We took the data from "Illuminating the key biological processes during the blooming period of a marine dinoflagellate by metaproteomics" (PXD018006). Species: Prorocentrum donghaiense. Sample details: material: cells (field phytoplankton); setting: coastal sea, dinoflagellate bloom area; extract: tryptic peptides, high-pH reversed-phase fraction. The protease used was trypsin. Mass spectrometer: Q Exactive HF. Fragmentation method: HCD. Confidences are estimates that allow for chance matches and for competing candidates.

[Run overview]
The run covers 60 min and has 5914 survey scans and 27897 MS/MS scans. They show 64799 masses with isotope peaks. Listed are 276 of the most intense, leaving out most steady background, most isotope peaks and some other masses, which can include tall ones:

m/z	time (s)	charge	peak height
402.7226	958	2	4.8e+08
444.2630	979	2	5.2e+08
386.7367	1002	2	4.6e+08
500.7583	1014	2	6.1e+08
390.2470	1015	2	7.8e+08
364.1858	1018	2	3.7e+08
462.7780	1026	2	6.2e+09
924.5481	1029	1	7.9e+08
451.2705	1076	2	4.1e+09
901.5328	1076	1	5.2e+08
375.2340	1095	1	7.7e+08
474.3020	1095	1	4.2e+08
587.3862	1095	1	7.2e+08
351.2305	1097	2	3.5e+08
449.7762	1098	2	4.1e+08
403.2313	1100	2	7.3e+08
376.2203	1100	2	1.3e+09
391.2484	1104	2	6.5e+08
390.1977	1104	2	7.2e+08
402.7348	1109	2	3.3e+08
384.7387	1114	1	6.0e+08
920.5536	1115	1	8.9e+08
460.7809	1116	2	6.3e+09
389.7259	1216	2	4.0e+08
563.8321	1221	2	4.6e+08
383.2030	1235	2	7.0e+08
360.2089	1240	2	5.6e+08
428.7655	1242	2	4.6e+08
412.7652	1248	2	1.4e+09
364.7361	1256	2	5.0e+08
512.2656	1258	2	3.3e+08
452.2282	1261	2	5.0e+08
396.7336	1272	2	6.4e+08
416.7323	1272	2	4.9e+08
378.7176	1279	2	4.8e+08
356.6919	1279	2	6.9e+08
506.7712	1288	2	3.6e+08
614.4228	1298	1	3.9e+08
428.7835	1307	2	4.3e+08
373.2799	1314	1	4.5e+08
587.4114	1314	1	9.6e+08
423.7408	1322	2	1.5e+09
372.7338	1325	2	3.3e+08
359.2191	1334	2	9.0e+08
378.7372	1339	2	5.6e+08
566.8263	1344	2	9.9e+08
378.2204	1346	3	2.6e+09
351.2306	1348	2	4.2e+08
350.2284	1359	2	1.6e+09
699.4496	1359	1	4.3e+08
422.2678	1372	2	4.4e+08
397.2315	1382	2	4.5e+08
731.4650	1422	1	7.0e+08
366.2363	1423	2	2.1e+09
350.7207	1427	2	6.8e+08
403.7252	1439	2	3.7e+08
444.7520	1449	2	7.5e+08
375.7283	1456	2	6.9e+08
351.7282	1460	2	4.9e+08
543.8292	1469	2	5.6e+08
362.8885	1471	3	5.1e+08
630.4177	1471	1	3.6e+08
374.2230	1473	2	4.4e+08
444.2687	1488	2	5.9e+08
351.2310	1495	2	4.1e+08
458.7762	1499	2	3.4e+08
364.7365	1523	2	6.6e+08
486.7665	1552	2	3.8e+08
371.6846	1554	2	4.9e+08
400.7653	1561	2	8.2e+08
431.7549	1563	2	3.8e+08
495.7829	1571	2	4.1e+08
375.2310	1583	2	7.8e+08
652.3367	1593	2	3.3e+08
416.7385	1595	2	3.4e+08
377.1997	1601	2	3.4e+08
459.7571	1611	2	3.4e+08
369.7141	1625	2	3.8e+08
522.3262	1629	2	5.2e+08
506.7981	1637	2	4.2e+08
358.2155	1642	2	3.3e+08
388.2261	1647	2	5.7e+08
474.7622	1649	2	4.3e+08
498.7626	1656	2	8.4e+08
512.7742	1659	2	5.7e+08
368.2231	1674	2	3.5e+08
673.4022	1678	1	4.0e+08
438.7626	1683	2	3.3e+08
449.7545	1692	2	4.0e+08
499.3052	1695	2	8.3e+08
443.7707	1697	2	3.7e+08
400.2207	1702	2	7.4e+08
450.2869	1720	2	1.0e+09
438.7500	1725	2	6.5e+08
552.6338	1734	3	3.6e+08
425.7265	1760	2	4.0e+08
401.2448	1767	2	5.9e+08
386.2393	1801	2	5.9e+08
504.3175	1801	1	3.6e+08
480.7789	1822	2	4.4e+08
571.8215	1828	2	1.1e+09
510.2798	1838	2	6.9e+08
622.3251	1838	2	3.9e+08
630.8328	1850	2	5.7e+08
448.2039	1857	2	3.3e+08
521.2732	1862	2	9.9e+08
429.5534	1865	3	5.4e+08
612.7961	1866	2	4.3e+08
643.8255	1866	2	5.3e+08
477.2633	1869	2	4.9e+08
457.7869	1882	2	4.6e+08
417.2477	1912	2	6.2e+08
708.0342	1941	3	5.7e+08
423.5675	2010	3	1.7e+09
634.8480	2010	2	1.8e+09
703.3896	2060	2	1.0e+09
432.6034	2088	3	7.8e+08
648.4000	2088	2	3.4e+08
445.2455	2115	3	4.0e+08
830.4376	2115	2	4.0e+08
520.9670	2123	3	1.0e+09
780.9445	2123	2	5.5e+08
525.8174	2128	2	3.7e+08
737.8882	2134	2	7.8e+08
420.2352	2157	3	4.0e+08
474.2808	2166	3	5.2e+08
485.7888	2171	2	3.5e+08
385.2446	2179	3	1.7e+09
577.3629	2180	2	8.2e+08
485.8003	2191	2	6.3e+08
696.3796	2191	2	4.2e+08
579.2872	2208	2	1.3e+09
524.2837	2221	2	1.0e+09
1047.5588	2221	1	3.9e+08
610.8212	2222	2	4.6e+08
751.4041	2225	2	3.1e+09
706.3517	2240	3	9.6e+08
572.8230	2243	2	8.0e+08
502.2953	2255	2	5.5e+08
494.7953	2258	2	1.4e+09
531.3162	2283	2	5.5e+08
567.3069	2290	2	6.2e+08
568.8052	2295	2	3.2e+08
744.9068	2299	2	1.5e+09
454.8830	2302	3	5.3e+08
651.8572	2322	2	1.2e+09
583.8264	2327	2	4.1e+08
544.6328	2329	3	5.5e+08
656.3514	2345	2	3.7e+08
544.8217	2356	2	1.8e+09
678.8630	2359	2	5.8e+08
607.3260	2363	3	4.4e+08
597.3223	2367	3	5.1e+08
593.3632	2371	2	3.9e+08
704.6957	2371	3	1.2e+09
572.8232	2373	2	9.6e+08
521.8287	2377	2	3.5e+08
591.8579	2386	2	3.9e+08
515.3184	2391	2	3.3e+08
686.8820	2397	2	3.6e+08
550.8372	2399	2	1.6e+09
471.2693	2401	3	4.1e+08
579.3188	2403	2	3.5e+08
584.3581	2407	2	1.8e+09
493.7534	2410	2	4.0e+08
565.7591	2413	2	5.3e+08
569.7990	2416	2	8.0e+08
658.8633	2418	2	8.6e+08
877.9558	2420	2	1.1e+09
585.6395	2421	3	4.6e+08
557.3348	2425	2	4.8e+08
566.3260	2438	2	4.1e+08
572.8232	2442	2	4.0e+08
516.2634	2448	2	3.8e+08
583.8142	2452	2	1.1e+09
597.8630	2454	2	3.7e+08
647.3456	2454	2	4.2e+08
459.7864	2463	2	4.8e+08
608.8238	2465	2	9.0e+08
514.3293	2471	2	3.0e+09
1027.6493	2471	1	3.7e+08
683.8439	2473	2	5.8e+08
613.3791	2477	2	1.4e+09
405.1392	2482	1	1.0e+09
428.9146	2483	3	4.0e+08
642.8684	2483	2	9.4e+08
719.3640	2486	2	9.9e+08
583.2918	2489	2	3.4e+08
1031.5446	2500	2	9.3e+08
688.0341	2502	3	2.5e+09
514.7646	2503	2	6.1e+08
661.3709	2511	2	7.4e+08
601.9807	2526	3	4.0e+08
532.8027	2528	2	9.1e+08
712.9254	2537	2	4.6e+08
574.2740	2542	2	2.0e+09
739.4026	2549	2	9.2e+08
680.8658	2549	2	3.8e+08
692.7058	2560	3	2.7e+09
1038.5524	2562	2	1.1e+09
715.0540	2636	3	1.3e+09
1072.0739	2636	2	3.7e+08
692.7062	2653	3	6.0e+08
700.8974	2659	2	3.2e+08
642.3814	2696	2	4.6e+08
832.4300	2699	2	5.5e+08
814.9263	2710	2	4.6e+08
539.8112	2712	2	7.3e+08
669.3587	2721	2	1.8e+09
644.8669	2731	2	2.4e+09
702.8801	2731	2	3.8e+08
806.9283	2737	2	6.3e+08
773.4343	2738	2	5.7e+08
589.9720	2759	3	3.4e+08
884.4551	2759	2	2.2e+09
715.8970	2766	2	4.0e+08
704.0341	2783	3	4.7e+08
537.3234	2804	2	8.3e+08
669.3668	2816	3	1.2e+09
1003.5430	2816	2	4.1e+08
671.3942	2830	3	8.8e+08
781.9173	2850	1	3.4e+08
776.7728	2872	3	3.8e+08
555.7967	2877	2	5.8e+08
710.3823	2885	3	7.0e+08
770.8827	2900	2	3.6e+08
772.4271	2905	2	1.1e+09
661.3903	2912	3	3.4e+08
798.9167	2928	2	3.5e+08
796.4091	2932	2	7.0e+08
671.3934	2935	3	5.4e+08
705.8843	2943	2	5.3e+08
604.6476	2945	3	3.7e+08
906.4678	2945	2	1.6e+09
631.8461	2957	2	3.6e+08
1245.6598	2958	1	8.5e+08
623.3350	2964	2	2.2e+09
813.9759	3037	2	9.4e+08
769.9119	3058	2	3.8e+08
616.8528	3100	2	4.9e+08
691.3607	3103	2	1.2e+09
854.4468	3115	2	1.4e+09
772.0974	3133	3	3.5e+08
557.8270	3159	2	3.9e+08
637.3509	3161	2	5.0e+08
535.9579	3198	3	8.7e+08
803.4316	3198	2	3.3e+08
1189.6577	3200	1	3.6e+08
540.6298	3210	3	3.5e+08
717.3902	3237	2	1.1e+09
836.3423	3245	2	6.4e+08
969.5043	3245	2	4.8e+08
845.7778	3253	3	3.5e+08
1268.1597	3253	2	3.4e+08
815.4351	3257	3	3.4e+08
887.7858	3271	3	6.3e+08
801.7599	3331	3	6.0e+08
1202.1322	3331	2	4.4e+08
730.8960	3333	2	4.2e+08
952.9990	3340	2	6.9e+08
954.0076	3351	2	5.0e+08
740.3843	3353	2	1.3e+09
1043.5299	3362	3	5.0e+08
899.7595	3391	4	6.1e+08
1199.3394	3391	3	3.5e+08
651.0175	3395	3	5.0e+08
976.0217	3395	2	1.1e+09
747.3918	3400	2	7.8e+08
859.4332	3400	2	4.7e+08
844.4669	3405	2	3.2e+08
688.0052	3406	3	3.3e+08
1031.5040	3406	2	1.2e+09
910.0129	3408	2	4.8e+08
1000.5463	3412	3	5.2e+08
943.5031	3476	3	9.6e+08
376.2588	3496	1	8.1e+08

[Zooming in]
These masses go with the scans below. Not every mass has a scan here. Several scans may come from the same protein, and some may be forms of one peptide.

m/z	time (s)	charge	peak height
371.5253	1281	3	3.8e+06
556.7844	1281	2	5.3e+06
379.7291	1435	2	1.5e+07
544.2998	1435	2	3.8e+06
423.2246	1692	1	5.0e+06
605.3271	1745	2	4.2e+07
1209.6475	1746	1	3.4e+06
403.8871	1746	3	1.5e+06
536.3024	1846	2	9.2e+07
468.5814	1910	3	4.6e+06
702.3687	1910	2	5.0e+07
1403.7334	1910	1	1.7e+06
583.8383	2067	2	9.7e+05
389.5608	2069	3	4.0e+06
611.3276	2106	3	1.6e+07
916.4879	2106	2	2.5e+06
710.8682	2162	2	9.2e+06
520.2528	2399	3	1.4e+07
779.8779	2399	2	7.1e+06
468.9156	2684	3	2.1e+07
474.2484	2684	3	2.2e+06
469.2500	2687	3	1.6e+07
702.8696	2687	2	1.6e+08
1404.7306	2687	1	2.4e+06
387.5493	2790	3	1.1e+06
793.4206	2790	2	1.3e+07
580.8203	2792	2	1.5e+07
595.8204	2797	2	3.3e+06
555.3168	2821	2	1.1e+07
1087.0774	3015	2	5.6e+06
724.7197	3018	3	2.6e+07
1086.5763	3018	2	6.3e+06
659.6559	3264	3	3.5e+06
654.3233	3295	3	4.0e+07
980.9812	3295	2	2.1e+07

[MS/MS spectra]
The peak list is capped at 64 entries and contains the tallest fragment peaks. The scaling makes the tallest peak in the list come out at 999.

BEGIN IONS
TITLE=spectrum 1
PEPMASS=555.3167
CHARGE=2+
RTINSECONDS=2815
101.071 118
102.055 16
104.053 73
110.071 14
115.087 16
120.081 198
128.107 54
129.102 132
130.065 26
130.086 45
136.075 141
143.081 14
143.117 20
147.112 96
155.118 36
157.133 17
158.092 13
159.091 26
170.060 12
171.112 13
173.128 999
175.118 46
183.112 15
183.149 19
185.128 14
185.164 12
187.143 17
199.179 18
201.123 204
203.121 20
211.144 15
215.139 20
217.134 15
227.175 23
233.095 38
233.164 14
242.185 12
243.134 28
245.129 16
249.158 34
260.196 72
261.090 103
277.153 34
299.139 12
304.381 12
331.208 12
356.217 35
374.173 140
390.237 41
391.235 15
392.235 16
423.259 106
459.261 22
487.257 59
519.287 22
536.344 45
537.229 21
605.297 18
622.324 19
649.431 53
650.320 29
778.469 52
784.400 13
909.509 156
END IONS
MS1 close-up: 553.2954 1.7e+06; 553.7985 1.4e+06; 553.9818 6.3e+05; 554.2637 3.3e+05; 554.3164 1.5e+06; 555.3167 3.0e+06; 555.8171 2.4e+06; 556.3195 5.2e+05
Assignments:
  102.06 immonium E
  104.05 immonium M
  129.10 y1-18
  130.09 y1-17
  136.08 immonium Y
  147.11 y1
  173.13 a2
  183.11 b2-18
  199.18 internal LL-28
  201.12 b2
  215.14 internal EL-28
  227.18 internal LL
  233.10 internal ME-28
  242.19 y2-18
  243.13 internal EL
  249.16 internal LY-28
  260.20 y2
  261.09 internal ME
  277.15 internal LY
  356.22 internal ELL
  374.17 internal MEL
  390.24 internal LLY
  423.26 y3
  487.26 internal MELL
  536.34 y4
  649.43 y5
  778.47 y6
  909.51 y7
What it could be:
1. TVMELLYLK | high
From: Uncharacterized protein (PCOR1329_LOCUS72303, A0ABN9X0G4, Prorocentrum cordatum)

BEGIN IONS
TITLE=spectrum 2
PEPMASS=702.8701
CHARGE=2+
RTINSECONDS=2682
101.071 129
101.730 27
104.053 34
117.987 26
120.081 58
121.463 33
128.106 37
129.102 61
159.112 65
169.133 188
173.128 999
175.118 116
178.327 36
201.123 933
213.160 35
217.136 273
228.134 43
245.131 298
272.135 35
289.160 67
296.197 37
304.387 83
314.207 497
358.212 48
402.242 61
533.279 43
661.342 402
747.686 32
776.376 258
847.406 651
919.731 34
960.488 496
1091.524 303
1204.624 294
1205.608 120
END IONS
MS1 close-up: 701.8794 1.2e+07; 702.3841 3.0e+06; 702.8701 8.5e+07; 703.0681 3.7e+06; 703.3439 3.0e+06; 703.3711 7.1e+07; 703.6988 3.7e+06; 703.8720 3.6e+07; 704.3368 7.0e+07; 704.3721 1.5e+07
Assignments:
  101.07 immonium Q
  104.05 immonium M
  173.13 a2
  175.12 y1
  201.12 b2
  213.16 internal VL
  217.14 internal LM-28
  228.13 internal IN
  245.13 internal LM
  272.14 y2-17
  289.16 y2
  296.20 b3-18
  314.21 b3
  358.21 internal LML
  402.24 y3
  533.28 y4
  661.34 y5
  776.38 y6
  847.41 y7
  960.49 y8
  1091.52 y9
  1204.62 y10
What it could be:
1. TVLMLADQMINR | high
From: Casein kinase I (PCOR1329_LOCUS20076, A0ABN9RI83, Prorocentrum cordatum)

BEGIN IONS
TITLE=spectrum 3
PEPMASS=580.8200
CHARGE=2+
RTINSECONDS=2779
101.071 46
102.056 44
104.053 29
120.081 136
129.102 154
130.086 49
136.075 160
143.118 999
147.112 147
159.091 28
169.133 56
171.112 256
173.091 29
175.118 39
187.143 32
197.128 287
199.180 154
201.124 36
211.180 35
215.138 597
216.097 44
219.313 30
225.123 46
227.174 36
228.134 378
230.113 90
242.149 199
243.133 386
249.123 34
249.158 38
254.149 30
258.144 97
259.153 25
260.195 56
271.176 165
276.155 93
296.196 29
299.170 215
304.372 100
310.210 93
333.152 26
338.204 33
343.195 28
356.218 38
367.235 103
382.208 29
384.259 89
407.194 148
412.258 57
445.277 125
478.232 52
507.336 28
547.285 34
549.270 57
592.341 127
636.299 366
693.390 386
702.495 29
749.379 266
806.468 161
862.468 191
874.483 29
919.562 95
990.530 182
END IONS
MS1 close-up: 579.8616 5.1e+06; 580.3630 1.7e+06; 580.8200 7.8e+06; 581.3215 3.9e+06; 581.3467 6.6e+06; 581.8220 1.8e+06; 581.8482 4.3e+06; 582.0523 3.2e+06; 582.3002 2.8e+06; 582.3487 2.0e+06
Assignments:
  102.06 immonium E
  104.05 immonium M
  129.10 y1-18
  130.09 y1-17
  143.12 a2
  147.11 y1
  171.11 b2
  199.18 internal LI-28
  227.17 internal LI
  228.13 b3
  242.15 internal IGA
  258.14 y2-18
  271.18 a4
  276.16 y2
  299.17 b4
  384.26 a5
  412.26 b5
  636.30 y6
  749.38 y7
  862.47 y8
  990.53 y10
What it could be:
1. GIGALIAAAM(ox)EK | fairly high
From: Uncharacterized protein (PCOR1329_LOCUS53862, A0ABN9V1Y1, Prorocentrum cordatum)

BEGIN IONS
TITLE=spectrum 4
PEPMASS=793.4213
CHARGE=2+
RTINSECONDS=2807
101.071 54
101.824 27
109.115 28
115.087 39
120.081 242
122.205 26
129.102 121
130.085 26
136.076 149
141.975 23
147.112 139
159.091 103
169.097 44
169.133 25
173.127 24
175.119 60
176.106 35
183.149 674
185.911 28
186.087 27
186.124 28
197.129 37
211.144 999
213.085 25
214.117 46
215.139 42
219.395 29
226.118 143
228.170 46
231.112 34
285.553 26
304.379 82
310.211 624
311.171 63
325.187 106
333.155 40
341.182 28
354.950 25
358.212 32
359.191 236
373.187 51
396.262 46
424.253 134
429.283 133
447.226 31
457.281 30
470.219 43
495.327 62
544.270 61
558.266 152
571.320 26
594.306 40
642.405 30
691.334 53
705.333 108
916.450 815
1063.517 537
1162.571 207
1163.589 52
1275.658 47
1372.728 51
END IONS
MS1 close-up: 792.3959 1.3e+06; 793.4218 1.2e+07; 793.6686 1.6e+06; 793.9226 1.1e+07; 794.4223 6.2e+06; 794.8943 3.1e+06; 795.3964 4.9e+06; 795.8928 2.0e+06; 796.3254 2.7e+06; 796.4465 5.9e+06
Assignments:
  101.07 immonium Q
  120.08 immonium F
  129.10 y1-18
  130.09 y1-17
  147.11 y1
  186.12 a3
  214.12 b3
  310.21 internal VPL
  311.17 b4
  333.16 internal QFG
  341.18 y3-18
  359.19 y3
  373.19 internal FPQ
  396.26 a5
  424.25 b5
  457.28 internal PLVF
  470.22 y4-17
  544.27 y5
  558.27 internal PQFGQ
  691.33 y6
  916.45 y8
  1063.52 y9
  1162.57 y10
  1275.66 y11
  1372.73 y12
What it could be:
1. GGVPLVFPQFGQPDK | high
From: glucose-6-phosphate 1-epimerase (PCOR1329_LOCUS34261, A0ABN9T048, Prorocentrum cordatum)

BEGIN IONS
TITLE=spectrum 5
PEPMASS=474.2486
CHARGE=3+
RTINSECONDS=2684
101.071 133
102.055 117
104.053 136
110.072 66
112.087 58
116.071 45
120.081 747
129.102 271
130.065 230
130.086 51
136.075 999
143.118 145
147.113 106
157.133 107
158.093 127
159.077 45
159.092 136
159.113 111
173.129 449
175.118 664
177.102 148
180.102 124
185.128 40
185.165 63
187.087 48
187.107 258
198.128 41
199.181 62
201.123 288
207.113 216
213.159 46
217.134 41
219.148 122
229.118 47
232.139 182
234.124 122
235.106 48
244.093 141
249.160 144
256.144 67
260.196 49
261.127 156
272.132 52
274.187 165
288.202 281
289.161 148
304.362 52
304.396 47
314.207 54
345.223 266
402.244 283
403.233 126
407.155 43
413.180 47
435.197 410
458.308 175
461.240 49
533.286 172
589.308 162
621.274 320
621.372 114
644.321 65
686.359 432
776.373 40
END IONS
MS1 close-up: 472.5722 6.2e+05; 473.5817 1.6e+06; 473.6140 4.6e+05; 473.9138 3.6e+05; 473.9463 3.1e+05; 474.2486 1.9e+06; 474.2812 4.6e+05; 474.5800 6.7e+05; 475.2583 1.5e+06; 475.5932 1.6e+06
Relative to scan 2, the neutral mass is about 16.00 Da heavier. Shared peaks include that scan's b2, b3, y1, y2, y3, y4 and y6.
Assignments:
  101.07 immonium Q
  104.05 immonium M
  112.09 immonium R-17
  158.09 y1-17
  173.13 a2
  175.12 y1
  201.12 b2
  272.13 y2-17
  289.16 y2
  314.21 b3
  402.24 y3
  461.24 b4
  533.29 y4
  644.32 y5-17
  776.37 y6
What it could be:
1. TVLM(ox)LADQMINR | high
From: Casein kinase I (PCOR1329_LOCUS20076, A0ABN9RI83, Prorocentrum cordatum)

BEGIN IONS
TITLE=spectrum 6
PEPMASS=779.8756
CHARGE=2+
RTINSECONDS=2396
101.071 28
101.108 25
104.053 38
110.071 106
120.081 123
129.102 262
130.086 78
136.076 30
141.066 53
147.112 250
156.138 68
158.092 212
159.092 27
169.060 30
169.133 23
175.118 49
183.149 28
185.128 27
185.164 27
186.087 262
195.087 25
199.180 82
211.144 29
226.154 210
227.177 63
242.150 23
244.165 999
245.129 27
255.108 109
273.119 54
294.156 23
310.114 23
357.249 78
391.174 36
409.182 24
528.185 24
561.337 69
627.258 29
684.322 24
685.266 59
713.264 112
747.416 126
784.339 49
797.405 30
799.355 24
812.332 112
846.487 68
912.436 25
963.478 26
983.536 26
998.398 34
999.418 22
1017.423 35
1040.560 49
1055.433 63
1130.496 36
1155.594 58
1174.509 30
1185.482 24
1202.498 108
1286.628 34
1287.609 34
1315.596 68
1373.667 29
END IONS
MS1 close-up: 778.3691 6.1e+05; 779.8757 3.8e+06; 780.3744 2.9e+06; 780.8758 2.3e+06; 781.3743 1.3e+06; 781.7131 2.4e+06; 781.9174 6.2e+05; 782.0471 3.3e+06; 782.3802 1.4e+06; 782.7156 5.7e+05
Assignments:
  101.11 immonium K
  104.05 immonium M
  110.07 immonium H
  120.08 immonium F
  129.10 y1-18
  130.09 y1-17
  147.11 y1
  158.09 a2
  159.09 immonium W
  169.06 b2-17
  183.15 internal LP-28
  186.09 b2
  195.09 internal GH
  211.14 internal LP
  226.15 y2-18
  244.17 y2
  255.11 b3-18
  273.12 b3
  294.16 internal GHV
  310.11 internal DGH
  357.25 y3
  391.17 internal WGF
  409.18 internal DGHV
  561.34 y5
  685.27 a7
  713.26 b7
  747.42 y6
  784.34 a8
  812.33 b8
  846.49 y7
  983.54 y8
  1040.56 y9
  1055.43 b10
  1155.59 y10
  1174.51 a11
  1185.48 b11-17
  1202.50 b11
  1286.63 y11
  1315.60 b12
  1373.67 y12
What it could be:
1. NASMDGHVWGFLPK | high
From: Mitochondrial inner membrane protease subunit (PCOR1329_LOCUS27365, A0ABN9S7W9, Prorocentrum cordatum)

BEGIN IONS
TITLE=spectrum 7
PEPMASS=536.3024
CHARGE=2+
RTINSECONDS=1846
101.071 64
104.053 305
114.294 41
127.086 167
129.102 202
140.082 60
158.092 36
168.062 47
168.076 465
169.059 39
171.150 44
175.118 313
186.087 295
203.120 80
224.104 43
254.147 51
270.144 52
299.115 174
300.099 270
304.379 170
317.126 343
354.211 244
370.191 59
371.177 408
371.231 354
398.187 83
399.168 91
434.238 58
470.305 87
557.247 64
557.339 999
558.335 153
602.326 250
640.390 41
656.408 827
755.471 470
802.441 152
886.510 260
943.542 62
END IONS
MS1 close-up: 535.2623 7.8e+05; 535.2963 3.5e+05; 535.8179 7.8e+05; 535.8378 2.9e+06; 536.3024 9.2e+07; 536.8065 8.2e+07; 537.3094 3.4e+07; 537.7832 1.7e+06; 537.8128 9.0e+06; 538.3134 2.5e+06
Assignments:
  101.07 a1
  104.05 immonium M
  158.09 a2
  168.08 b2-18
  169.06 b2-17
  175.12 y1
  186.09 b2
  299.12 b3-18
  300.10 b3-17
  317.13 b3
  354.21 y3-17
  398.19 b4-18
  399.17 b4-17
  470.31 y4
  557.34 y5
  656.41 y6
  755.47 y7
  886.51 y8
  943.54 y9
What it could be:
1. QGMVVSVPVR | high
From: N-acetyl-gamma-glutamyl-phosphate reductase dimerisation domain-containing protein (PCOR1329_LOCUS21426, A0ABN9RNN5, Prorocentrum cordatum)

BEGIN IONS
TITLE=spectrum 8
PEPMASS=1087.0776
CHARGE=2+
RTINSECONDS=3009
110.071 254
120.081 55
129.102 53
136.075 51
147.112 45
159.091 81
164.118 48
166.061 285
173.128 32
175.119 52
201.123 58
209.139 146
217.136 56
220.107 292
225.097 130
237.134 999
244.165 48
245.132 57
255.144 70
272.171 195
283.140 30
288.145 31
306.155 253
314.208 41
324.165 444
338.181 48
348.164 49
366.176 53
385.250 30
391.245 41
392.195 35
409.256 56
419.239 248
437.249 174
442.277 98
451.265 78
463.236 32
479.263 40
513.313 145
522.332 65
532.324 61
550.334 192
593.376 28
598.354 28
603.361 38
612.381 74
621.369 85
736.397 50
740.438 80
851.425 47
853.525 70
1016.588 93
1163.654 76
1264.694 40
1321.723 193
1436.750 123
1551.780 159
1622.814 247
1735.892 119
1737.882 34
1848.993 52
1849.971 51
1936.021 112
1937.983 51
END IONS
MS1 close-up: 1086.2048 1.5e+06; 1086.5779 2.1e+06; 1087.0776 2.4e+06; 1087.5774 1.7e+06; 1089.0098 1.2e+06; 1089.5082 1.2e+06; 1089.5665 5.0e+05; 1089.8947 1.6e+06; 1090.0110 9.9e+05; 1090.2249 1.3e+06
Assignments:
  110.07 immonium H
  120.08 immonium F
  136.08 immonium Y
  173.13 internal SL-28
  175.12 y1
  201.12 internal SL
  209.14 a2
  225.10 internal HS
  237.13 b2
  255.14 y2-17
  272.17 y2
  306.16 b3-18
  314.21 internal SLL
  324.17 b3
  338.18 internal HSL
  409.26 a4
  419.24 b4-18
  437.25 b4
  442.28 y4
  451.27 internal HSLL
  513.31 y5
  532.32 b5-18
  550.33 b5
  593.38 a6
  603.36 b6-18
  612.38 y6
  621.37 b6
  736.40 b7
  740.44 y7
  851.43 b8
  853.53 y8
  1016.59 y9
  1163.65 y10
  1264.69 y11
  1321.72 y12
  1436.75 y13
  1551.78 y14
  1622.81 y15
  1735.89 y16
  1848.99 y17
  1936.02 y18
What it could be:
1. VHSLLADDGTFYLQVAGLPR selected as M+1 | high
From: sphingolipid C(9)-methyltransferase (PCOR1329_LOCUS10257, A0ABN9QDN5, Prorocentrum cordatum)

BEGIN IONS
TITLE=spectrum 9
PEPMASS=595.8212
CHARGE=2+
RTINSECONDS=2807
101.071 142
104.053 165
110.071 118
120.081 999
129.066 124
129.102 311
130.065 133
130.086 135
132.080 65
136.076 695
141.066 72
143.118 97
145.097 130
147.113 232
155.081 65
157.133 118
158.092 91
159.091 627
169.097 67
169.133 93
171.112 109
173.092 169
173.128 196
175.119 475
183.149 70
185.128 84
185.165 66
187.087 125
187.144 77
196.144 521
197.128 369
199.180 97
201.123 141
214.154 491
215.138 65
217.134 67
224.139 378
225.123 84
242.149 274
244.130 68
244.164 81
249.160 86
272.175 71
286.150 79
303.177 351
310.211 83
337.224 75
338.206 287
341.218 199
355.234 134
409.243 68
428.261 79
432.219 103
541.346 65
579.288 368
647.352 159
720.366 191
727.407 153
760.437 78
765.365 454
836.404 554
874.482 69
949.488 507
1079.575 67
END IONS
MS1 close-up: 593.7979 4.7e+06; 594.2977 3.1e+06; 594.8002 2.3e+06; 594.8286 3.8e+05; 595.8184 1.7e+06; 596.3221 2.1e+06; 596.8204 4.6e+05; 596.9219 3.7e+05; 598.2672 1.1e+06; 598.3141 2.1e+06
Assignments:
  101.07 a1
  120.08 immonium F
  157.13 internal LA-28
  158.09 y1-17
  159.09 immonium W
  175.12 y1
  185.13 internal LA
  214.15 a2
  224.14 b2-18
  225.12 b2-17
  242.15 b2
  286.15 y2-17
  303.18 y2
  337.22 b3-18
  338.21 b3-17
  355.23 b3
  409.24 b4-17
  432.22 y3
  579.29 y4
  765.37 y5
  836.40 y6
  949.49 y7
What it could be:
1. QLLAWFEQR | high
From: RNA cytidine acetyltransferase (PCOR1329_LOCUS4731, A0ABN9PP44, Prorocentrum cordatum)

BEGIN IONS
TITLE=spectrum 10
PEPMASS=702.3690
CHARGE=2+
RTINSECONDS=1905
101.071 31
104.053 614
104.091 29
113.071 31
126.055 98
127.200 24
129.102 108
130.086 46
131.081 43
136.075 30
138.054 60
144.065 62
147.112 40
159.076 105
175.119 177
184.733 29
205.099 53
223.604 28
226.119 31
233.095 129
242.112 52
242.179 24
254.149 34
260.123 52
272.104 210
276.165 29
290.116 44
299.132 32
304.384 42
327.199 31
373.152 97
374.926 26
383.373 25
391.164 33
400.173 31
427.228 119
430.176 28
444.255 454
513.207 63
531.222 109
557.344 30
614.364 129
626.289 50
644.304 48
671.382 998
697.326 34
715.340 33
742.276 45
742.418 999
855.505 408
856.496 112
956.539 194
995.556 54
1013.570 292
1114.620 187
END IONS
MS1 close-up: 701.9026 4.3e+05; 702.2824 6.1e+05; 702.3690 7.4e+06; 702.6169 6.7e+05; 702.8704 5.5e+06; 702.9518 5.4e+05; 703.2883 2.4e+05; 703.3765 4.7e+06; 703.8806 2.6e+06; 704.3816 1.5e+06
Assignments:
  104.05 immonium M
  131.08 a2
  159.08 b2
  175.12 y1
  205.10 internal TM-28
  233.10 internal TM
  242.11 internal TGT-18
  260.12 internal TGT
  272.10 b3-18
  276.17 y2
  290.12 b3
  373.15 b4-18
  391.16 b4
  427.23 y4-17
  430.18 b5-18
  444.26 y4
  531.22 b6-18
  557.34 y5
  614.36 y6
  644.30 b7-18
  671.38 y7
  715.34 b8-18
  742.42 y8
  855.51 y9
  956.54 y10
  995.56 y11-18
  1013.57 y11
  1114.62 y12
What it could be:
1. GTMTGTLAGGLPATR | high
From: Phospholipase B-like (PCOR1329_LOCUS1355, A0ABN9PES5, Prorocentrum cordatum)

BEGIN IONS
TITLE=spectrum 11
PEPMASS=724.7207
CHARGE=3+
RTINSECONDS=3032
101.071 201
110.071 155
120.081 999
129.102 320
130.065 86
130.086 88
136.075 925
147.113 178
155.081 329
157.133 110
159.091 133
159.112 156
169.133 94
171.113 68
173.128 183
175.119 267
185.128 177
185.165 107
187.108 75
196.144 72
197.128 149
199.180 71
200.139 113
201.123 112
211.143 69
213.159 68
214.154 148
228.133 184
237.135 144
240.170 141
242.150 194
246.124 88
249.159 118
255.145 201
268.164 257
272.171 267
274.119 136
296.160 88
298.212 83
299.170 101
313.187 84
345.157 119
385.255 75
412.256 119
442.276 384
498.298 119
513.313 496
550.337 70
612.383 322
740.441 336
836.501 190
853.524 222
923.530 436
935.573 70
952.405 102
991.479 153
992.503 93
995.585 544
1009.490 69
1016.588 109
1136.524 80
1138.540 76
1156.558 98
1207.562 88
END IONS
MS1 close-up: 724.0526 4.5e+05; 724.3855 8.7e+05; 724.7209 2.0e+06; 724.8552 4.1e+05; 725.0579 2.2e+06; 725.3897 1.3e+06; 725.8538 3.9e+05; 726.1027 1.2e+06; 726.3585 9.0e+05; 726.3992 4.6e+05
Assignments:
  101.07 immonium Q
  110.07 immonium H
  120.08 immonium F
  136.08 immonium Y
  157.13 internal LA-28
  171.11 internal VA
  173.13 internal SL-28
  175.12 y1
  185.13 internal LA
  200.14 internal QV-28
  201.12 internal SL
  211.14 internal LP
  214.15 internal LQ-28
  228.13 internal QV
  237.14 b2
  242.15 internal LQ
  255.15 y2-17
  268.16 internal GLP
  272.17 y2
  298.21 internal LLA
  299.17 internal QVA
  385.26 y3
  412.26 internal LQVA
  442.28 y4
  513.31 y5
  550.34 b5
  612.38 y6
  740.44 y7
  836.50 y8-17
  853.52 y8
  991.48 b10-18
  1009.49 b10
  1016.59 y9
  1156.56 b11
What it could be:
1. VHSLLADDGTFYLQVAGLPR | high
From: sphingolipid C(9)-methyltransferase (PCOR1329_LOCUS10257, A0ABN9QDN5, Prorocentrum cordatum)

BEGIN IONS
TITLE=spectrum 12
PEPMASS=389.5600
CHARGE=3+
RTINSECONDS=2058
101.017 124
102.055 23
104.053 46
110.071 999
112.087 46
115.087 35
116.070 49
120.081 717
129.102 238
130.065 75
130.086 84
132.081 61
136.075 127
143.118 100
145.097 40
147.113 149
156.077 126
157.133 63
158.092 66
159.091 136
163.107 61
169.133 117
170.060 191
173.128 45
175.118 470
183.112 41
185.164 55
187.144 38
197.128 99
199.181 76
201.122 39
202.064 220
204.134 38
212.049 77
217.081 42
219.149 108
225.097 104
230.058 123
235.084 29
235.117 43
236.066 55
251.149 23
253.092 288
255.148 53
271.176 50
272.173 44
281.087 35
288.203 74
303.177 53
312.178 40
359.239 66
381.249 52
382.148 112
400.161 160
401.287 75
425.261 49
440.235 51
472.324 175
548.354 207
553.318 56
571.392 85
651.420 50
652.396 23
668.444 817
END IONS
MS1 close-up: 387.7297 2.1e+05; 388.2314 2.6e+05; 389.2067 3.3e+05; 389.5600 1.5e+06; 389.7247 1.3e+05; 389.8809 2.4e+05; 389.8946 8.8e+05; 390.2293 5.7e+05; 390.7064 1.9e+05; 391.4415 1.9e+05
Assignments:
  110.07 immonium H
  112.09 immonium R-17
  120.08 immonium F
  158.09 y1-17
  169.13 internal PV-28
  175.12 y1
  197.13 internal PV
  219.15 a2
  225.10 internal DH-28
  235.12 internal HP
  253.09 internal DH
  271.18 y2-17
  288.20 y2
  359.24 y3
  381.25 internal PVLA
  400.16 internal FDH
  440.24 b8^2
  472.32 y4
  571.39 y5
  651.42 y6-17
  668.44 y6
What it could be:
1. VFDHPVLALR | high
From: Protein kinase domain-containing protein (PCOR1329_LOCUS82007, A0ABN9Y2W7, Prorocentrum cordatum)

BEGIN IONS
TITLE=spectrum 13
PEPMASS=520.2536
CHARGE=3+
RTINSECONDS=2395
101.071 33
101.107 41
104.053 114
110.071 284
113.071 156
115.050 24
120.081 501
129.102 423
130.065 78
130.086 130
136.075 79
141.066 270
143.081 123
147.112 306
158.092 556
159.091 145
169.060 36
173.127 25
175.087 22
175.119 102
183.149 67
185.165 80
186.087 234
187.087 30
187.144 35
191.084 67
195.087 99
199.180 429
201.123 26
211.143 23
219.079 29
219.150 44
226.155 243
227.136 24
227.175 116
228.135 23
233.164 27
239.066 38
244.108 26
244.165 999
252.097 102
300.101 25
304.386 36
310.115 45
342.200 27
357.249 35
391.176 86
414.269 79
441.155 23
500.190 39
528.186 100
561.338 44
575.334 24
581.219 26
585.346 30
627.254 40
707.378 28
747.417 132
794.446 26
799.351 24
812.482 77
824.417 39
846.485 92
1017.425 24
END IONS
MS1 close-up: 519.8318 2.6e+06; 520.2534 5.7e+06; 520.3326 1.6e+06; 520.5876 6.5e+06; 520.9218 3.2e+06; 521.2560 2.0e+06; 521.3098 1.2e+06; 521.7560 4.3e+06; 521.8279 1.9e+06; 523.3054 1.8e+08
The same neutral mass as scan 6, at another charge and at about the same time. The peaks in common include that scan's b2, y1, y2, y3, y5, y6 and y7.
Assignments:
  101.11 immonium K
  104.05 immonium M
  110.07 immonium H
  120.08 immonium F
  129.10 y1-18
  130.09 y1-17
  147.11 y1
  158.09 a2
  159.09 immonium W
  169.06 b2-17
  183.15 internal LP-28
  186.09 b2
  191.08 internal SM-28
  195.09 internal GH
  211.14 internal LP
  219.08 internal SM
  226.16 y2-18
  227.14 y2-17
  244.11 internal WG
  244.17 y2
  310.12 internal DGH
  357.25 y3
  391.18 internal WGF
  441.16 internal MDGH
  561.34 y5
  747.42 y6
  846.49 y7
What it could be:
1. NASMDGHVWGFLPK | high
From: Mitochondrial inner membrane protease subunit (PCOR1329_LOCUS27365, A0ABN9S7W9, Prorocentrum cordatum)

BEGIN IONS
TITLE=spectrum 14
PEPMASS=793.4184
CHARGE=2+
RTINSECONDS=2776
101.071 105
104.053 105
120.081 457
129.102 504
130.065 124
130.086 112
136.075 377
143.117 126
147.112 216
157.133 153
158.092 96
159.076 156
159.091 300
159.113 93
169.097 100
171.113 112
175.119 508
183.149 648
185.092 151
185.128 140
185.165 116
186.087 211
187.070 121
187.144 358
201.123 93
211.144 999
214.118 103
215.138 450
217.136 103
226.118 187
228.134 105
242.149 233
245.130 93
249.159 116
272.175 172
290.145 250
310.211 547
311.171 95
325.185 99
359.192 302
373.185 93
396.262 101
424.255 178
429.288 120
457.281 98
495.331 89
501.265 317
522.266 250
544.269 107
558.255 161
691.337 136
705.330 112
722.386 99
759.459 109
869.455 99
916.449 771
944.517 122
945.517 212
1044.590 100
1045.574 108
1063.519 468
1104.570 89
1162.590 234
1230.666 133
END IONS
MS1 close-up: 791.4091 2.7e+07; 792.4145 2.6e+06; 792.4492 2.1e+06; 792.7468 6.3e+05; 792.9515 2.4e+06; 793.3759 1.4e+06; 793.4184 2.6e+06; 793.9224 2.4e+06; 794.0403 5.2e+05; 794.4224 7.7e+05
The same precursor as scan 4. Recurring here: scan 4's b5, y1, y3, y5, y6, y8, y9 and y10.
Assignments:
  101.07 immonium Q
  120.08 immonium F
  129.10 y1-18
  130.09 y1-17
  147.11 y1
  214.12 b3
  310.21 internal VPL
  311.17 b4
  359.19 y3
  373.19 internal FPQ
  396.26 a5
  424.26 b5
  457.28 internal PLVF
  544.27 y5
  691.34 y6
  916.45 y8
  1063.52 y9
  1162.59 y10
What it could be:
1. GGVPLVFPQFGQPDK | high
From: glucose-6-phosphate 1-epimerase (PCOR1329_LOCUS34261, A0ABN9T048, Prorocentrum cordatum)

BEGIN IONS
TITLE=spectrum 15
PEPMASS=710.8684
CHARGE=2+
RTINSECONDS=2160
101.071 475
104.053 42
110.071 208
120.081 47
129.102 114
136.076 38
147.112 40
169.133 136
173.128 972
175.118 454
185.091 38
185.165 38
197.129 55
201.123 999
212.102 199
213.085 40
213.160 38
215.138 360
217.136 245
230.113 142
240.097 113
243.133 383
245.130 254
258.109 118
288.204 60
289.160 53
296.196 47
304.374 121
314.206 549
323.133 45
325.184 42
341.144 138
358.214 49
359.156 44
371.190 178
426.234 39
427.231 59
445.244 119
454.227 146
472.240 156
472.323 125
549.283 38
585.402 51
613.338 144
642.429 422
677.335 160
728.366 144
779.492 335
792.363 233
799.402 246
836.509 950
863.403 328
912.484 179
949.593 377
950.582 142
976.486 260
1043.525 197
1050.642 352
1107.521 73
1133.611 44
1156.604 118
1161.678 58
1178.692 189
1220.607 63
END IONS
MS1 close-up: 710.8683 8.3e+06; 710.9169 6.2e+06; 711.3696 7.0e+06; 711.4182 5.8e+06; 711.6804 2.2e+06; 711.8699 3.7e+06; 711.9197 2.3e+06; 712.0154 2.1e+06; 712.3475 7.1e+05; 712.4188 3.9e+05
Same neutral mass as scan 5, at another charge, but 9 min earlier. A modification may sit on another residue here, which would move the fragments between the two sites. Recurring here: that scan's b2, b3, y1 and y2.
Assignments:
  101.07 immonium Q
  104.05 immonium M
  173.13 a2
  175.12 y1
  201.12 b2
  289.16 y2
  296.20 b3-18
  314.21 b3
  358.21 internal LML
  427.23 b4-18
  445.24 b4
  549.28 y4
  613.34 y5-64
  677.34 y5
  728.37 y6-64
  792.36 y6
  799.40 y7-64
  863.40 y7
  912.48 y8-64
  976.49 y8
  1043.53 y9-64
  1107.52 y9
  1156.60 y10-64
  1220.61 y10
What it could be:
1. TVLMLADQM(ox)INR | high
From: Casein kinase I (PCOR1329_LOCUS20076, A0ABN9RI83, Prorocentrum cordatum)

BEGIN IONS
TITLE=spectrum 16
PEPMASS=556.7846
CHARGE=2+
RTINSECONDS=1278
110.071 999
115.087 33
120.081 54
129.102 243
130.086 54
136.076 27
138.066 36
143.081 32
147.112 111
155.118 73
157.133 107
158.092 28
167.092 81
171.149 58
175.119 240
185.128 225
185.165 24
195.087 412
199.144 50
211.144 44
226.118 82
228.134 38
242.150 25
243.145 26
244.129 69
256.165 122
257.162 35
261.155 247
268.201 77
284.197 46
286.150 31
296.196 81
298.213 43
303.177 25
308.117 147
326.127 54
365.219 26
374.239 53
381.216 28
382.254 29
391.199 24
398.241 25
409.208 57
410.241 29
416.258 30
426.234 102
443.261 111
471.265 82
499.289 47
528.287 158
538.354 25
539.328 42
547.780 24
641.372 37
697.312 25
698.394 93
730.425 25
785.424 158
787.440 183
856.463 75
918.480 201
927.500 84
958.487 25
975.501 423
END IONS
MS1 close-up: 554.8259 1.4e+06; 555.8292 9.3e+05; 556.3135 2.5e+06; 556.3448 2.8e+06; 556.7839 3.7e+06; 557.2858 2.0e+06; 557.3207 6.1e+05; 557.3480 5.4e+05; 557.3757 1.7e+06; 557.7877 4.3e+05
Assignments:
  110.07 immonium H
  158.09 y1-17
  167.09 a2
  175.12 y1
  195.09 b2
  228.13 internal NL
  242.15 internal LQ
  286.15 y2-17
  303.18 y2
  308.12 b3-18
  326.13 b3
  416.26 y3
  547.78 precursor-18^2
  697.31 b7
  730.43 y6
  787.44 y7
  918.48 y8
  975.50 y9
What it could be:
1. HGMGSNLLQR | high
From: RNA-directed RNA polymerase (PCOR1329_LOCUS20745, A0ABN9RK49, Prorocentrum cordatum)

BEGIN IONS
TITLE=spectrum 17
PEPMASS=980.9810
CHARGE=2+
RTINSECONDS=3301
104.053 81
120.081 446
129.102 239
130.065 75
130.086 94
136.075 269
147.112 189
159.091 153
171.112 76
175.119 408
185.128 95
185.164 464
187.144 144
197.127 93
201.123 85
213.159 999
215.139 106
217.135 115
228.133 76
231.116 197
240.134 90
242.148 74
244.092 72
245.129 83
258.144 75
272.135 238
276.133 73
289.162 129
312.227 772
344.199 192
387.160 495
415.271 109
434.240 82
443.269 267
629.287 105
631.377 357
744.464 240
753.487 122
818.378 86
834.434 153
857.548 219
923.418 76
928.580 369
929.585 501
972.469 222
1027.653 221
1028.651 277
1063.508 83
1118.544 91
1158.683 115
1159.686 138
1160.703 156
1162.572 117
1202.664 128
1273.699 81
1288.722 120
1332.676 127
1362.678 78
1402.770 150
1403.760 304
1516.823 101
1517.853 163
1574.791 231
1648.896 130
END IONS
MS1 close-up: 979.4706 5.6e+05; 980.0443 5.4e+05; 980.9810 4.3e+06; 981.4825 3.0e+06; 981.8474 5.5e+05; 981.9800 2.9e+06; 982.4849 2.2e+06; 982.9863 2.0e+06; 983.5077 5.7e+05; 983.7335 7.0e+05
Assignments:
  104.05 immonium M
  120.08 immonium F
  136.08 immonium Y
  175.12 y1
  228.13 internal AVG
  272.14 b2
  289.16 y2
  344.20 internal VLM
  387.16 b3
  629.29 b5
  972.47 precursor-17^2
  1118.54 b10
  1162.57 y9
  1332.68 y11
  1362.68 b12
  1574.79 y13
What it could be:
1. RDDLEAVGYVLMYFNR | high
From: a variant or close relative of Casein kinase I (PCOR1329_LOCUS20076, A0ABN9RI83, Prorocentrum cordatum)

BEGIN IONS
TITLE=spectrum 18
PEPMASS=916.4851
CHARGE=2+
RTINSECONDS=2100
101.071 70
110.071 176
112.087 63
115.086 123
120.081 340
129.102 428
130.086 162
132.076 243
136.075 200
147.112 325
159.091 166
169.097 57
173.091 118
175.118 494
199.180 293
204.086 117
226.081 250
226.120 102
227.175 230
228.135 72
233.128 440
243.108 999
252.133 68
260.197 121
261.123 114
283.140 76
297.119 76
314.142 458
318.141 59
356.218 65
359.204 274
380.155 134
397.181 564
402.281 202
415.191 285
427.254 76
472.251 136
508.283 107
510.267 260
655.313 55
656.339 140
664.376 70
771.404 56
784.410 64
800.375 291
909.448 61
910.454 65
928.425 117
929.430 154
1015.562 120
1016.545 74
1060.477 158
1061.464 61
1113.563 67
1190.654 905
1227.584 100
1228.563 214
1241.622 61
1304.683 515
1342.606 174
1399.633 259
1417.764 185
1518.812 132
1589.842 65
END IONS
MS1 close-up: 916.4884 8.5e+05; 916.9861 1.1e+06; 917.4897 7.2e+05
Assignments:
  101.07 immonium Q
  112.09 immonium R-17
  120.08 immonium F
  173.09 internal AT
  175.12 y1
  226.08 b2-17
  228.14 internal IN
  243.11 b2
  297.12 b3-17
  314.14 b3
  397.18 b4-18
  402.28 y3
  415.19 b4
  510.27 b5-18
  664.38 y5
  1190.65 y10
  1304.68 y11
  1417.76 y12
  1518.81 y13
  1589.84 y14
What it could be:
1. NQATINPSQTLFDVKR | high
From: Uncharacterized protein (PCOR1329_LOCUS55976, A0ABN9V9W4, Prorocentrum cordatum)

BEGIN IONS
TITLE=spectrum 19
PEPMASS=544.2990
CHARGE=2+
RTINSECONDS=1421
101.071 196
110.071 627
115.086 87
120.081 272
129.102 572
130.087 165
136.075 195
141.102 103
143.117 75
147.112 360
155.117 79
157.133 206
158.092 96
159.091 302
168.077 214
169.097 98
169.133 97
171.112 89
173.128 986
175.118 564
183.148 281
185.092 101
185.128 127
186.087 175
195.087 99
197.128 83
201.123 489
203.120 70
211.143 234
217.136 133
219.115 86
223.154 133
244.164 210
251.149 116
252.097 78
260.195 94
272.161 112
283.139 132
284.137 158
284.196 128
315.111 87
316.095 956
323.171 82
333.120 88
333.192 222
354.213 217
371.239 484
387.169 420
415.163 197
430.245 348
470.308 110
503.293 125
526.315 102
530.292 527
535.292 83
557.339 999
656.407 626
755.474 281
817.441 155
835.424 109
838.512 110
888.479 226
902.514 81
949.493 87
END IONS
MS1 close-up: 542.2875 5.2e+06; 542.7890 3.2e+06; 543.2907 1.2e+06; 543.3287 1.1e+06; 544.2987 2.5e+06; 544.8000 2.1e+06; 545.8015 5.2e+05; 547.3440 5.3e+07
Compared with scan 7, the neutral mass is about 15.99 Da heavier. Recurring here: scan 7's b2, y1, y4, y5, y6 and y7. Moved by the same mass: scan 7's b3 to 333.12, y8 to 902.51.
Assignments:
  101.07 a1
  158.09 a2
  168.08 b2-18
  175.12 y1
  186.09 b2
  315.11 b3-18
  316.10 b3-17
  333.12 b3
  354.21 y3-17
  371.24 y3
  415.16 b4-17
  470.31 y4
  535.29 precursor-18^2
  557.34 y5
  656.41 y6
  755.47 y7
  838.51 y8-64
  902.51 y8
What it could be:
1. QGM(ox)VVSVPVR | high
From: N-acetyl-gamma-glutamyl-phosphate reductase dimerisation domain-containing protein (PCOR1329_LOCUS21426, A0ABN9RNN5, Prorocentrum cordatum)

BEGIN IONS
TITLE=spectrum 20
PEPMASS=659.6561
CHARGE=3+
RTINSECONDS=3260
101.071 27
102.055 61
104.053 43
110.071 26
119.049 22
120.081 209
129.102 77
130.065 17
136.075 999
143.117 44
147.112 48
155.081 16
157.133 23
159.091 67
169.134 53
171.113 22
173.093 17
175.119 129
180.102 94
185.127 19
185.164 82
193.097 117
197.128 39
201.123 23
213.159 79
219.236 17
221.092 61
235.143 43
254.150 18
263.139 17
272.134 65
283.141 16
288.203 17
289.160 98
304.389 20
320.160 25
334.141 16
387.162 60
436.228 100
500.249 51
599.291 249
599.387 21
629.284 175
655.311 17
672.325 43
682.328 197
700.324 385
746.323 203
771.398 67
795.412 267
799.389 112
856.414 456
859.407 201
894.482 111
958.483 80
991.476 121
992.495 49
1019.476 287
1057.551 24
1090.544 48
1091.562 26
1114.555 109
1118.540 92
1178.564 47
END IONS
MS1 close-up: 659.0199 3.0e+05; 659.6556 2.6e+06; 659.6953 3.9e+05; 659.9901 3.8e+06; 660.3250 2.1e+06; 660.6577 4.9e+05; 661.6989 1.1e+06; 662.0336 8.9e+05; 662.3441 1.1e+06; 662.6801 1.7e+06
Against scan 17, the neutral mass is about 16.00 Da heavier. Recurring here: that scan's b2, b3, b5, b10, y1 and y2. Moved by the same mass: scan 17's y9 to 1178.56.
Assignments:
  102.06 immonium E
  104.05 immonium M
  120.08 immonium F
  136.08 immonium Y
  143.12 internal AV-28
  171.11 internal AV
  175.12 y1
  185.16 internal VL-28
  193.10 internal GY-28
  213.16 internal VL
  221.09 internal GY
  235.14 internal YV-28
  263.14 internal YV
  272.13 b2
  289.16 y2
  320.16 internal VGY
  387.16 b3
  436.23 y3
  500.25 b4
  599.29 y4
  629.28 b5
  672.33 a6
  682.33 y5-64
  700.32 b6
  746.32 y5
  771.40 a7
  795.41 y6-64
  799.39 b7
  856.41 b8
  859.41 y6
  894.48 y7-64
  958.48 y7
  991.48 a9
  1019.48 b9
  1090.54 a10
  1114.56 y9-64
  1118.54 b10
  1178.56 y9
What it could be:
1. RDDLEAVGYVLM(ox)YFNR | high
From: a variant or close relative of Casein kinase I (PCOR1329_LOCUS20076, A0ABN9RI83, Prorocentrum cordatum)

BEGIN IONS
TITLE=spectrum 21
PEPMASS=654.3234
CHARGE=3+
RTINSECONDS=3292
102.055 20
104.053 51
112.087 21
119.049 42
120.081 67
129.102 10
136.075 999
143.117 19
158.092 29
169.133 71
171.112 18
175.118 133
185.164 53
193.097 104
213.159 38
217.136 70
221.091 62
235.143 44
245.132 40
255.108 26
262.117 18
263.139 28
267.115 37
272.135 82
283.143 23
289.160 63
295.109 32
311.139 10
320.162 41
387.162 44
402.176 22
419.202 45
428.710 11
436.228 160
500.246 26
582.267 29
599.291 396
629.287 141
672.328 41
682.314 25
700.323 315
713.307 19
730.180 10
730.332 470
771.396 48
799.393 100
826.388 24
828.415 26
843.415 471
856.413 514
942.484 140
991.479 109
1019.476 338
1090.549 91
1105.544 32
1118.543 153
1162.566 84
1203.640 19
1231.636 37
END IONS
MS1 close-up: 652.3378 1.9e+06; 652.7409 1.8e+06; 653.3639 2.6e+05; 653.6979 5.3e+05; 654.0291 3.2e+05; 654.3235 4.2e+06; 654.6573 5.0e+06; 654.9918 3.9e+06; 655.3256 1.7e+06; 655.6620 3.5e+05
Same neutral mass as scan 17, in a different charge state and at about the same time. Recurring here: scan 17's b2, b3, b5, b10, y1, y2 and y9.
Assignments:
  102.06 immonium E
  104.05 immonium M
  112.09 immonium R-17
  120.08 immonium F
  136.08 immonium Y
  143.12 internal AV-28
  158.09 y1-17
  171.11 internal AV
  175.12 y1
  185.16 internal VL-28
  193.10 internal GY-28
  213.16 internal VL
  217.14 internal LM-28
  221.09 internal GY
  235.14 internal YV-28
  245.13 internal LM
  255.11 b2-17
  262.12 internal FN
  263.14 internal YV
  267.12 internal MY-28
  272.14 b2
  283.14 internal YF-28
  289.16 y2
  295.11 internal MY
  311.14 internal YF
  320.16 internal VGY
  387.16 b3
  419.20 y3-17
  428.71 b8^2
  436.23 y3
  500.25 b4
  582.27 y4-17
  599.29 y4
  629.29 b5
  672.33 a6
  682.31 b6-18
  700.32 b6
  713.31 y5-17
  730.33 y5
  771.40 a7
  799.39 b7
  826.39 y6-17
  828.42 a8
  843.42 y6
  856.41 b8
  942.48 y7
  991.48 a9
  1019.48 b9
  1090.55 a10
  1105.54 y8
  1118.54 b10
  1162.57 y9
  1203.64 a11
  1231.64 b11
What it could be:
1. RDDLEAVGYVLMYFNR | high
From: a variant or close relative of Casein kinase I (PCOR1329_LOCUS20076, A0ABN9RI83, Prorocentrum cordatum)

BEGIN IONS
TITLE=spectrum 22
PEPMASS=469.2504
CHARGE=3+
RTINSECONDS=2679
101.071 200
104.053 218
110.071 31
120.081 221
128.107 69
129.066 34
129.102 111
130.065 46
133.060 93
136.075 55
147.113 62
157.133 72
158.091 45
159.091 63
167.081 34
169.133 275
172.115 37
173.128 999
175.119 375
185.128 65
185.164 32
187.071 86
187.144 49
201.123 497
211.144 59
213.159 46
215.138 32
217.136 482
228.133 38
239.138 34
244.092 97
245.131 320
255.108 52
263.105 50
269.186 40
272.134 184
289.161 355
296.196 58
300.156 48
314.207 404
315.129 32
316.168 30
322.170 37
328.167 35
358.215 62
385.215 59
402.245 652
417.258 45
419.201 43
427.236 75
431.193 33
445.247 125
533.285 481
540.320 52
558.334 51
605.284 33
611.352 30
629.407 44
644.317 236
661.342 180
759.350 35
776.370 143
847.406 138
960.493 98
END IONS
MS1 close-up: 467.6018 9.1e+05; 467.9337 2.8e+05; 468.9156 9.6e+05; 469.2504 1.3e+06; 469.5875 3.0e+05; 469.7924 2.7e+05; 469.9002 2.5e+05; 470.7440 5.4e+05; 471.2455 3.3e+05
Assignments:
  101.07 immonium Q
  104.05 immonium M
  157.13 internal LA-28
  158.09 y1-17
  173.13 a2
  175.12 y1
  185.13 internal LA
  185.16 internal VL-28
  187.07 internal AD
  201.12 b2
  213.16 internal VL
  217.14 internal LM-28
  228.13 internal IN
  244.09 internal DQ
  245.13 internal LM
  272.13 y2-17
  289.16 y2
  296.20 b3-18
  300.16 internal LAD
  314.21 b3
  315.13 internal ADQ
  316.17 internal MLA
  358.22 internal LML
  385.22 y3-17
  402.25 y3
  427.24 b4-18
  431.19 internal MLAD
  445.25 b4
  533.29 y4
  540.32 b5-18
  558.33 b5
  611.35 b6-18
  644.32 y5-17
  661.34 y5
  759.35 y6-17
  776.37 y6
  847.41 y7
  960.49 y8
What it could be:
1. TVLMLADQMINR selected as M+1 | high
From: Casein kinase I (PCOR1329_LOCUS20076, A0ABN9RI83, Prorocentrum cordatum)

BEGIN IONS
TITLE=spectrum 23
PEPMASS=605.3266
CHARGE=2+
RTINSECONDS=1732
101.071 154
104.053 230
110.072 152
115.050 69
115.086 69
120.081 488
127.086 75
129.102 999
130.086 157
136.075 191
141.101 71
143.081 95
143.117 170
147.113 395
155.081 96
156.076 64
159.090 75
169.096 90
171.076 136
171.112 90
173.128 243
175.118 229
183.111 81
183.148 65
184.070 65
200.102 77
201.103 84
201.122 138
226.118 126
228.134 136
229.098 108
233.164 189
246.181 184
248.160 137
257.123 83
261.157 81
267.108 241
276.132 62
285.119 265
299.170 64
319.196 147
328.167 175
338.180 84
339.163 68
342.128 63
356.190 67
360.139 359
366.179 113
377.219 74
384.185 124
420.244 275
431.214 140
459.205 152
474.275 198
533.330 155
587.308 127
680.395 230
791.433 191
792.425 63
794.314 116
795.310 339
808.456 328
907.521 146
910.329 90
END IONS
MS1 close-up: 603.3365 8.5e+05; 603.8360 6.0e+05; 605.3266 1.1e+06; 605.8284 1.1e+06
Assignments:
  101.07 immonium Q
  115.05 b2
  120.08 immonium F
  129.10 y1-18
  130.09 y1-17
  147.11 y1
  184.07 b3-18
  248.16 y2
  285.12 b4-18
  319.20 y3
  384.19 b5-18
  420.24 y4
  533.33 y5
  680.40 y6
  791.43 y7-17
  808.46 y7
  907.52 y8
What it could be:
1. GGSTVQFITATK | high
From: sphingolipid C(9)-methyltransferase (PCOR1329_LOCUS10257, A0ABN9QDN5, Prorocentrum cordatum)

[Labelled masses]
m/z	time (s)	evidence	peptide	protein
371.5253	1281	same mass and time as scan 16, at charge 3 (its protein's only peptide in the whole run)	HGMGSNLLQR	RNA-directed RNA polymerase (A0ABN9RK49) (rests on one peptide)
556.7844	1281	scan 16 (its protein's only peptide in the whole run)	HGMGSNLLQR	RNA-directed RNA polymerase (A0ABN9RK49) (rests on one peptide)
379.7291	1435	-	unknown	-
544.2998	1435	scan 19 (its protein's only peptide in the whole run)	QGM(ox)VVSVPVR	N-acetyl-gamma-glutamyl-phosphate reductase dimerisation domain-containing protein (A0ABN9RNN5) (rests on one peptide)
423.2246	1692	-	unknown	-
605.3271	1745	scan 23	GGSTVQFITATK	sphingolipid C(9)-methyltransferase (A0ABN9QDN5)
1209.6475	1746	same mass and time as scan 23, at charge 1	GGSTVQFITATK	sphingolipid C(9)-methyltransferase (A0ABN9QDN5)
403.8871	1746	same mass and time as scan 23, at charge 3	GGSTVQFITATK	sphingolipid C(9)-methyltransferase (A0ABN9QDN5)
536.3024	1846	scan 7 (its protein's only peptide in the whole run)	QGMVVSVPVR	N-acetyl-gamma-glutamyl-phosphate reductase dimerisation domain-containing protein (A0ABN9RNN5) (rests on one peptide)
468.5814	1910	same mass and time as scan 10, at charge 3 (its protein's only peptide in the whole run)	GTMTGTLAGGLPATR	Phospholipase B-like (A0ABN9PES5) (rests on one peptide)
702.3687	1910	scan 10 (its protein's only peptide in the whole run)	GTMTGTLAGGLPATR	Phospholipase B-like (A0ABN9PES5) (rests on one peptide)
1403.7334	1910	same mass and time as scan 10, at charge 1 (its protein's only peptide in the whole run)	GTMTGTLAGGLPATR	Phospholipase B-like (A0ABN9PES5) (rests on one peptide)
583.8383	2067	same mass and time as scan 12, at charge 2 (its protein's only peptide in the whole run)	VFDHPVLALR	Protein kinase domain-containing protein (A0ABN9Y2W7) (rests on one peptide)
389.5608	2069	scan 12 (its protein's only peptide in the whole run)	VFDHPVLALR	Protein kinase domain-containing protein (A0ABN9Y2W7) (rests on one peptide)
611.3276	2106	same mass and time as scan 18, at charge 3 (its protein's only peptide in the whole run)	NQATINPSQTLFDVKR	Uncharacterized protein (A0ABN9V9W4) (rests on one peptide)
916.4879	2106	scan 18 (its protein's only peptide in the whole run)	NQATINPSQTLFDVKR	Uncharacterized protein (A0ABN9V9W4) (rests on one peptide)
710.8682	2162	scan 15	TVLMLADQM(ox)INR	Casein kinase I (A0ABN9RI83)
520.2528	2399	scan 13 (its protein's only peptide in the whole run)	NASMDGHVWGFLPK	Mitochondrial inner membrane protease subunit (A0ABN9S7W9) (rests on one peptide)
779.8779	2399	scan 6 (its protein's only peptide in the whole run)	NASMDGHVWGFLPK	Mitochondrial inner membrane protease subunit (A0ABN9S7W9) (rests on one peptide)
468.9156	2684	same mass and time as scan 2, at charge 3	TVLMLADQMINR	Casein kinase I (A0ABN9RI83)
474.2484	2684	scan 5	TVLM(ox)LADQMINR	Casein kinase I (A0ABN9RI83)
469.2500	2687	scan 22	TVLMLADQMINR selected as M+1	Casein kinase I (A0ABN9RI83)
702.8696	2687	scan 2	TVLMLADQMINR	Casein kinase I (A0ABN9RI83)
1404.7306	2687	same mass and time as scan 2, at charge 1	TVLMLADQMINR	Casein kinase I (A0ABN9RI83)
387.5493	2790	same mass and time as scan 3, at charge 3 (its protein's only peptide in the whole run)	GIGALIAAAM(ox)EK	Uncharacterized protein (A0ABN9V1Y1) (rests on one peptide)
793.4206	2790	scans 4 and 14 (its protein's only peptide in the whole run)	GGVPLVFPQFGQPDK	glucose-6-phosphate 1-epimerase (A0ABN9T048) (rests on one peptide)
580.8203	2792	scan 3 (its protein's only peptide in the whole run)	GIGALIAAAM(ox)EK	Uncharacterized protein (A0ABN9V1Y1) (rests on one peptide)
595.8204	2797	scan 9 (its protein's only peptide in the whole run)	QLLAWFEQR	RNA cytidine acetyltransferase (A0ABN9PP44) (rests on one peptide)
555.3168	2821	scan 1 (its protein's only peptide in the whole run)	TVMELLYLK	Uncharacterized protein (A0ABN9X0G4) (rests on one peptide)
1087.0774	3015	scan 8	VHSLLADDGTFYLQVAGLPR selected as M+1	sphingolipid C(9)-methyltransferase (A0ABN9QDN5)
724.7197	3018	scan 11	VHSLLADDGTFYLQVAGLPR	sphingolipid C(9)-methyltransferase (A0ABN9QDN5)
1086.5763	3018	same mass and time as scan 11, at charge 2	VHSLLADDGTFYLQVAGLPR	sphingolipid C(9)-methyltransferase (A0ABN9QDN5)
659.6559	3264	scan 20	RDDLEAVGYVLM(ox)YFNR	a variant or close relative of Casein kinase I (A0ABN9RI83)
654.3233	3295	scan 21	RDDLEAVGYVLMYFNR	a variant or close relative of Casein kinase I (A0ABN9RI83)
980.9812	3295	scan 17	RDDLEAVGYVLMYFNR	a variant or close relative of Casein kinase I (A0ABN9RI83)

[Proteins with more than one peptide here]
- Scans 2, 5, 15, 17, 20, 21 and 22: 2 peptides of Casein kinase I (PCOR1329_LOCUS20076, A0ABN9RI83, Prorocentrum cordatum) or of its close relatives.
- Scans 8, 11 and 23: 2 peptides of sphingolipid C(9)-methyltransferase (PCOR1329_LOCUS10257, A0ABN9QDN5, Prorocentrum cordatum). These scans cover residues 279-298 and 398-409 of its 449 residues.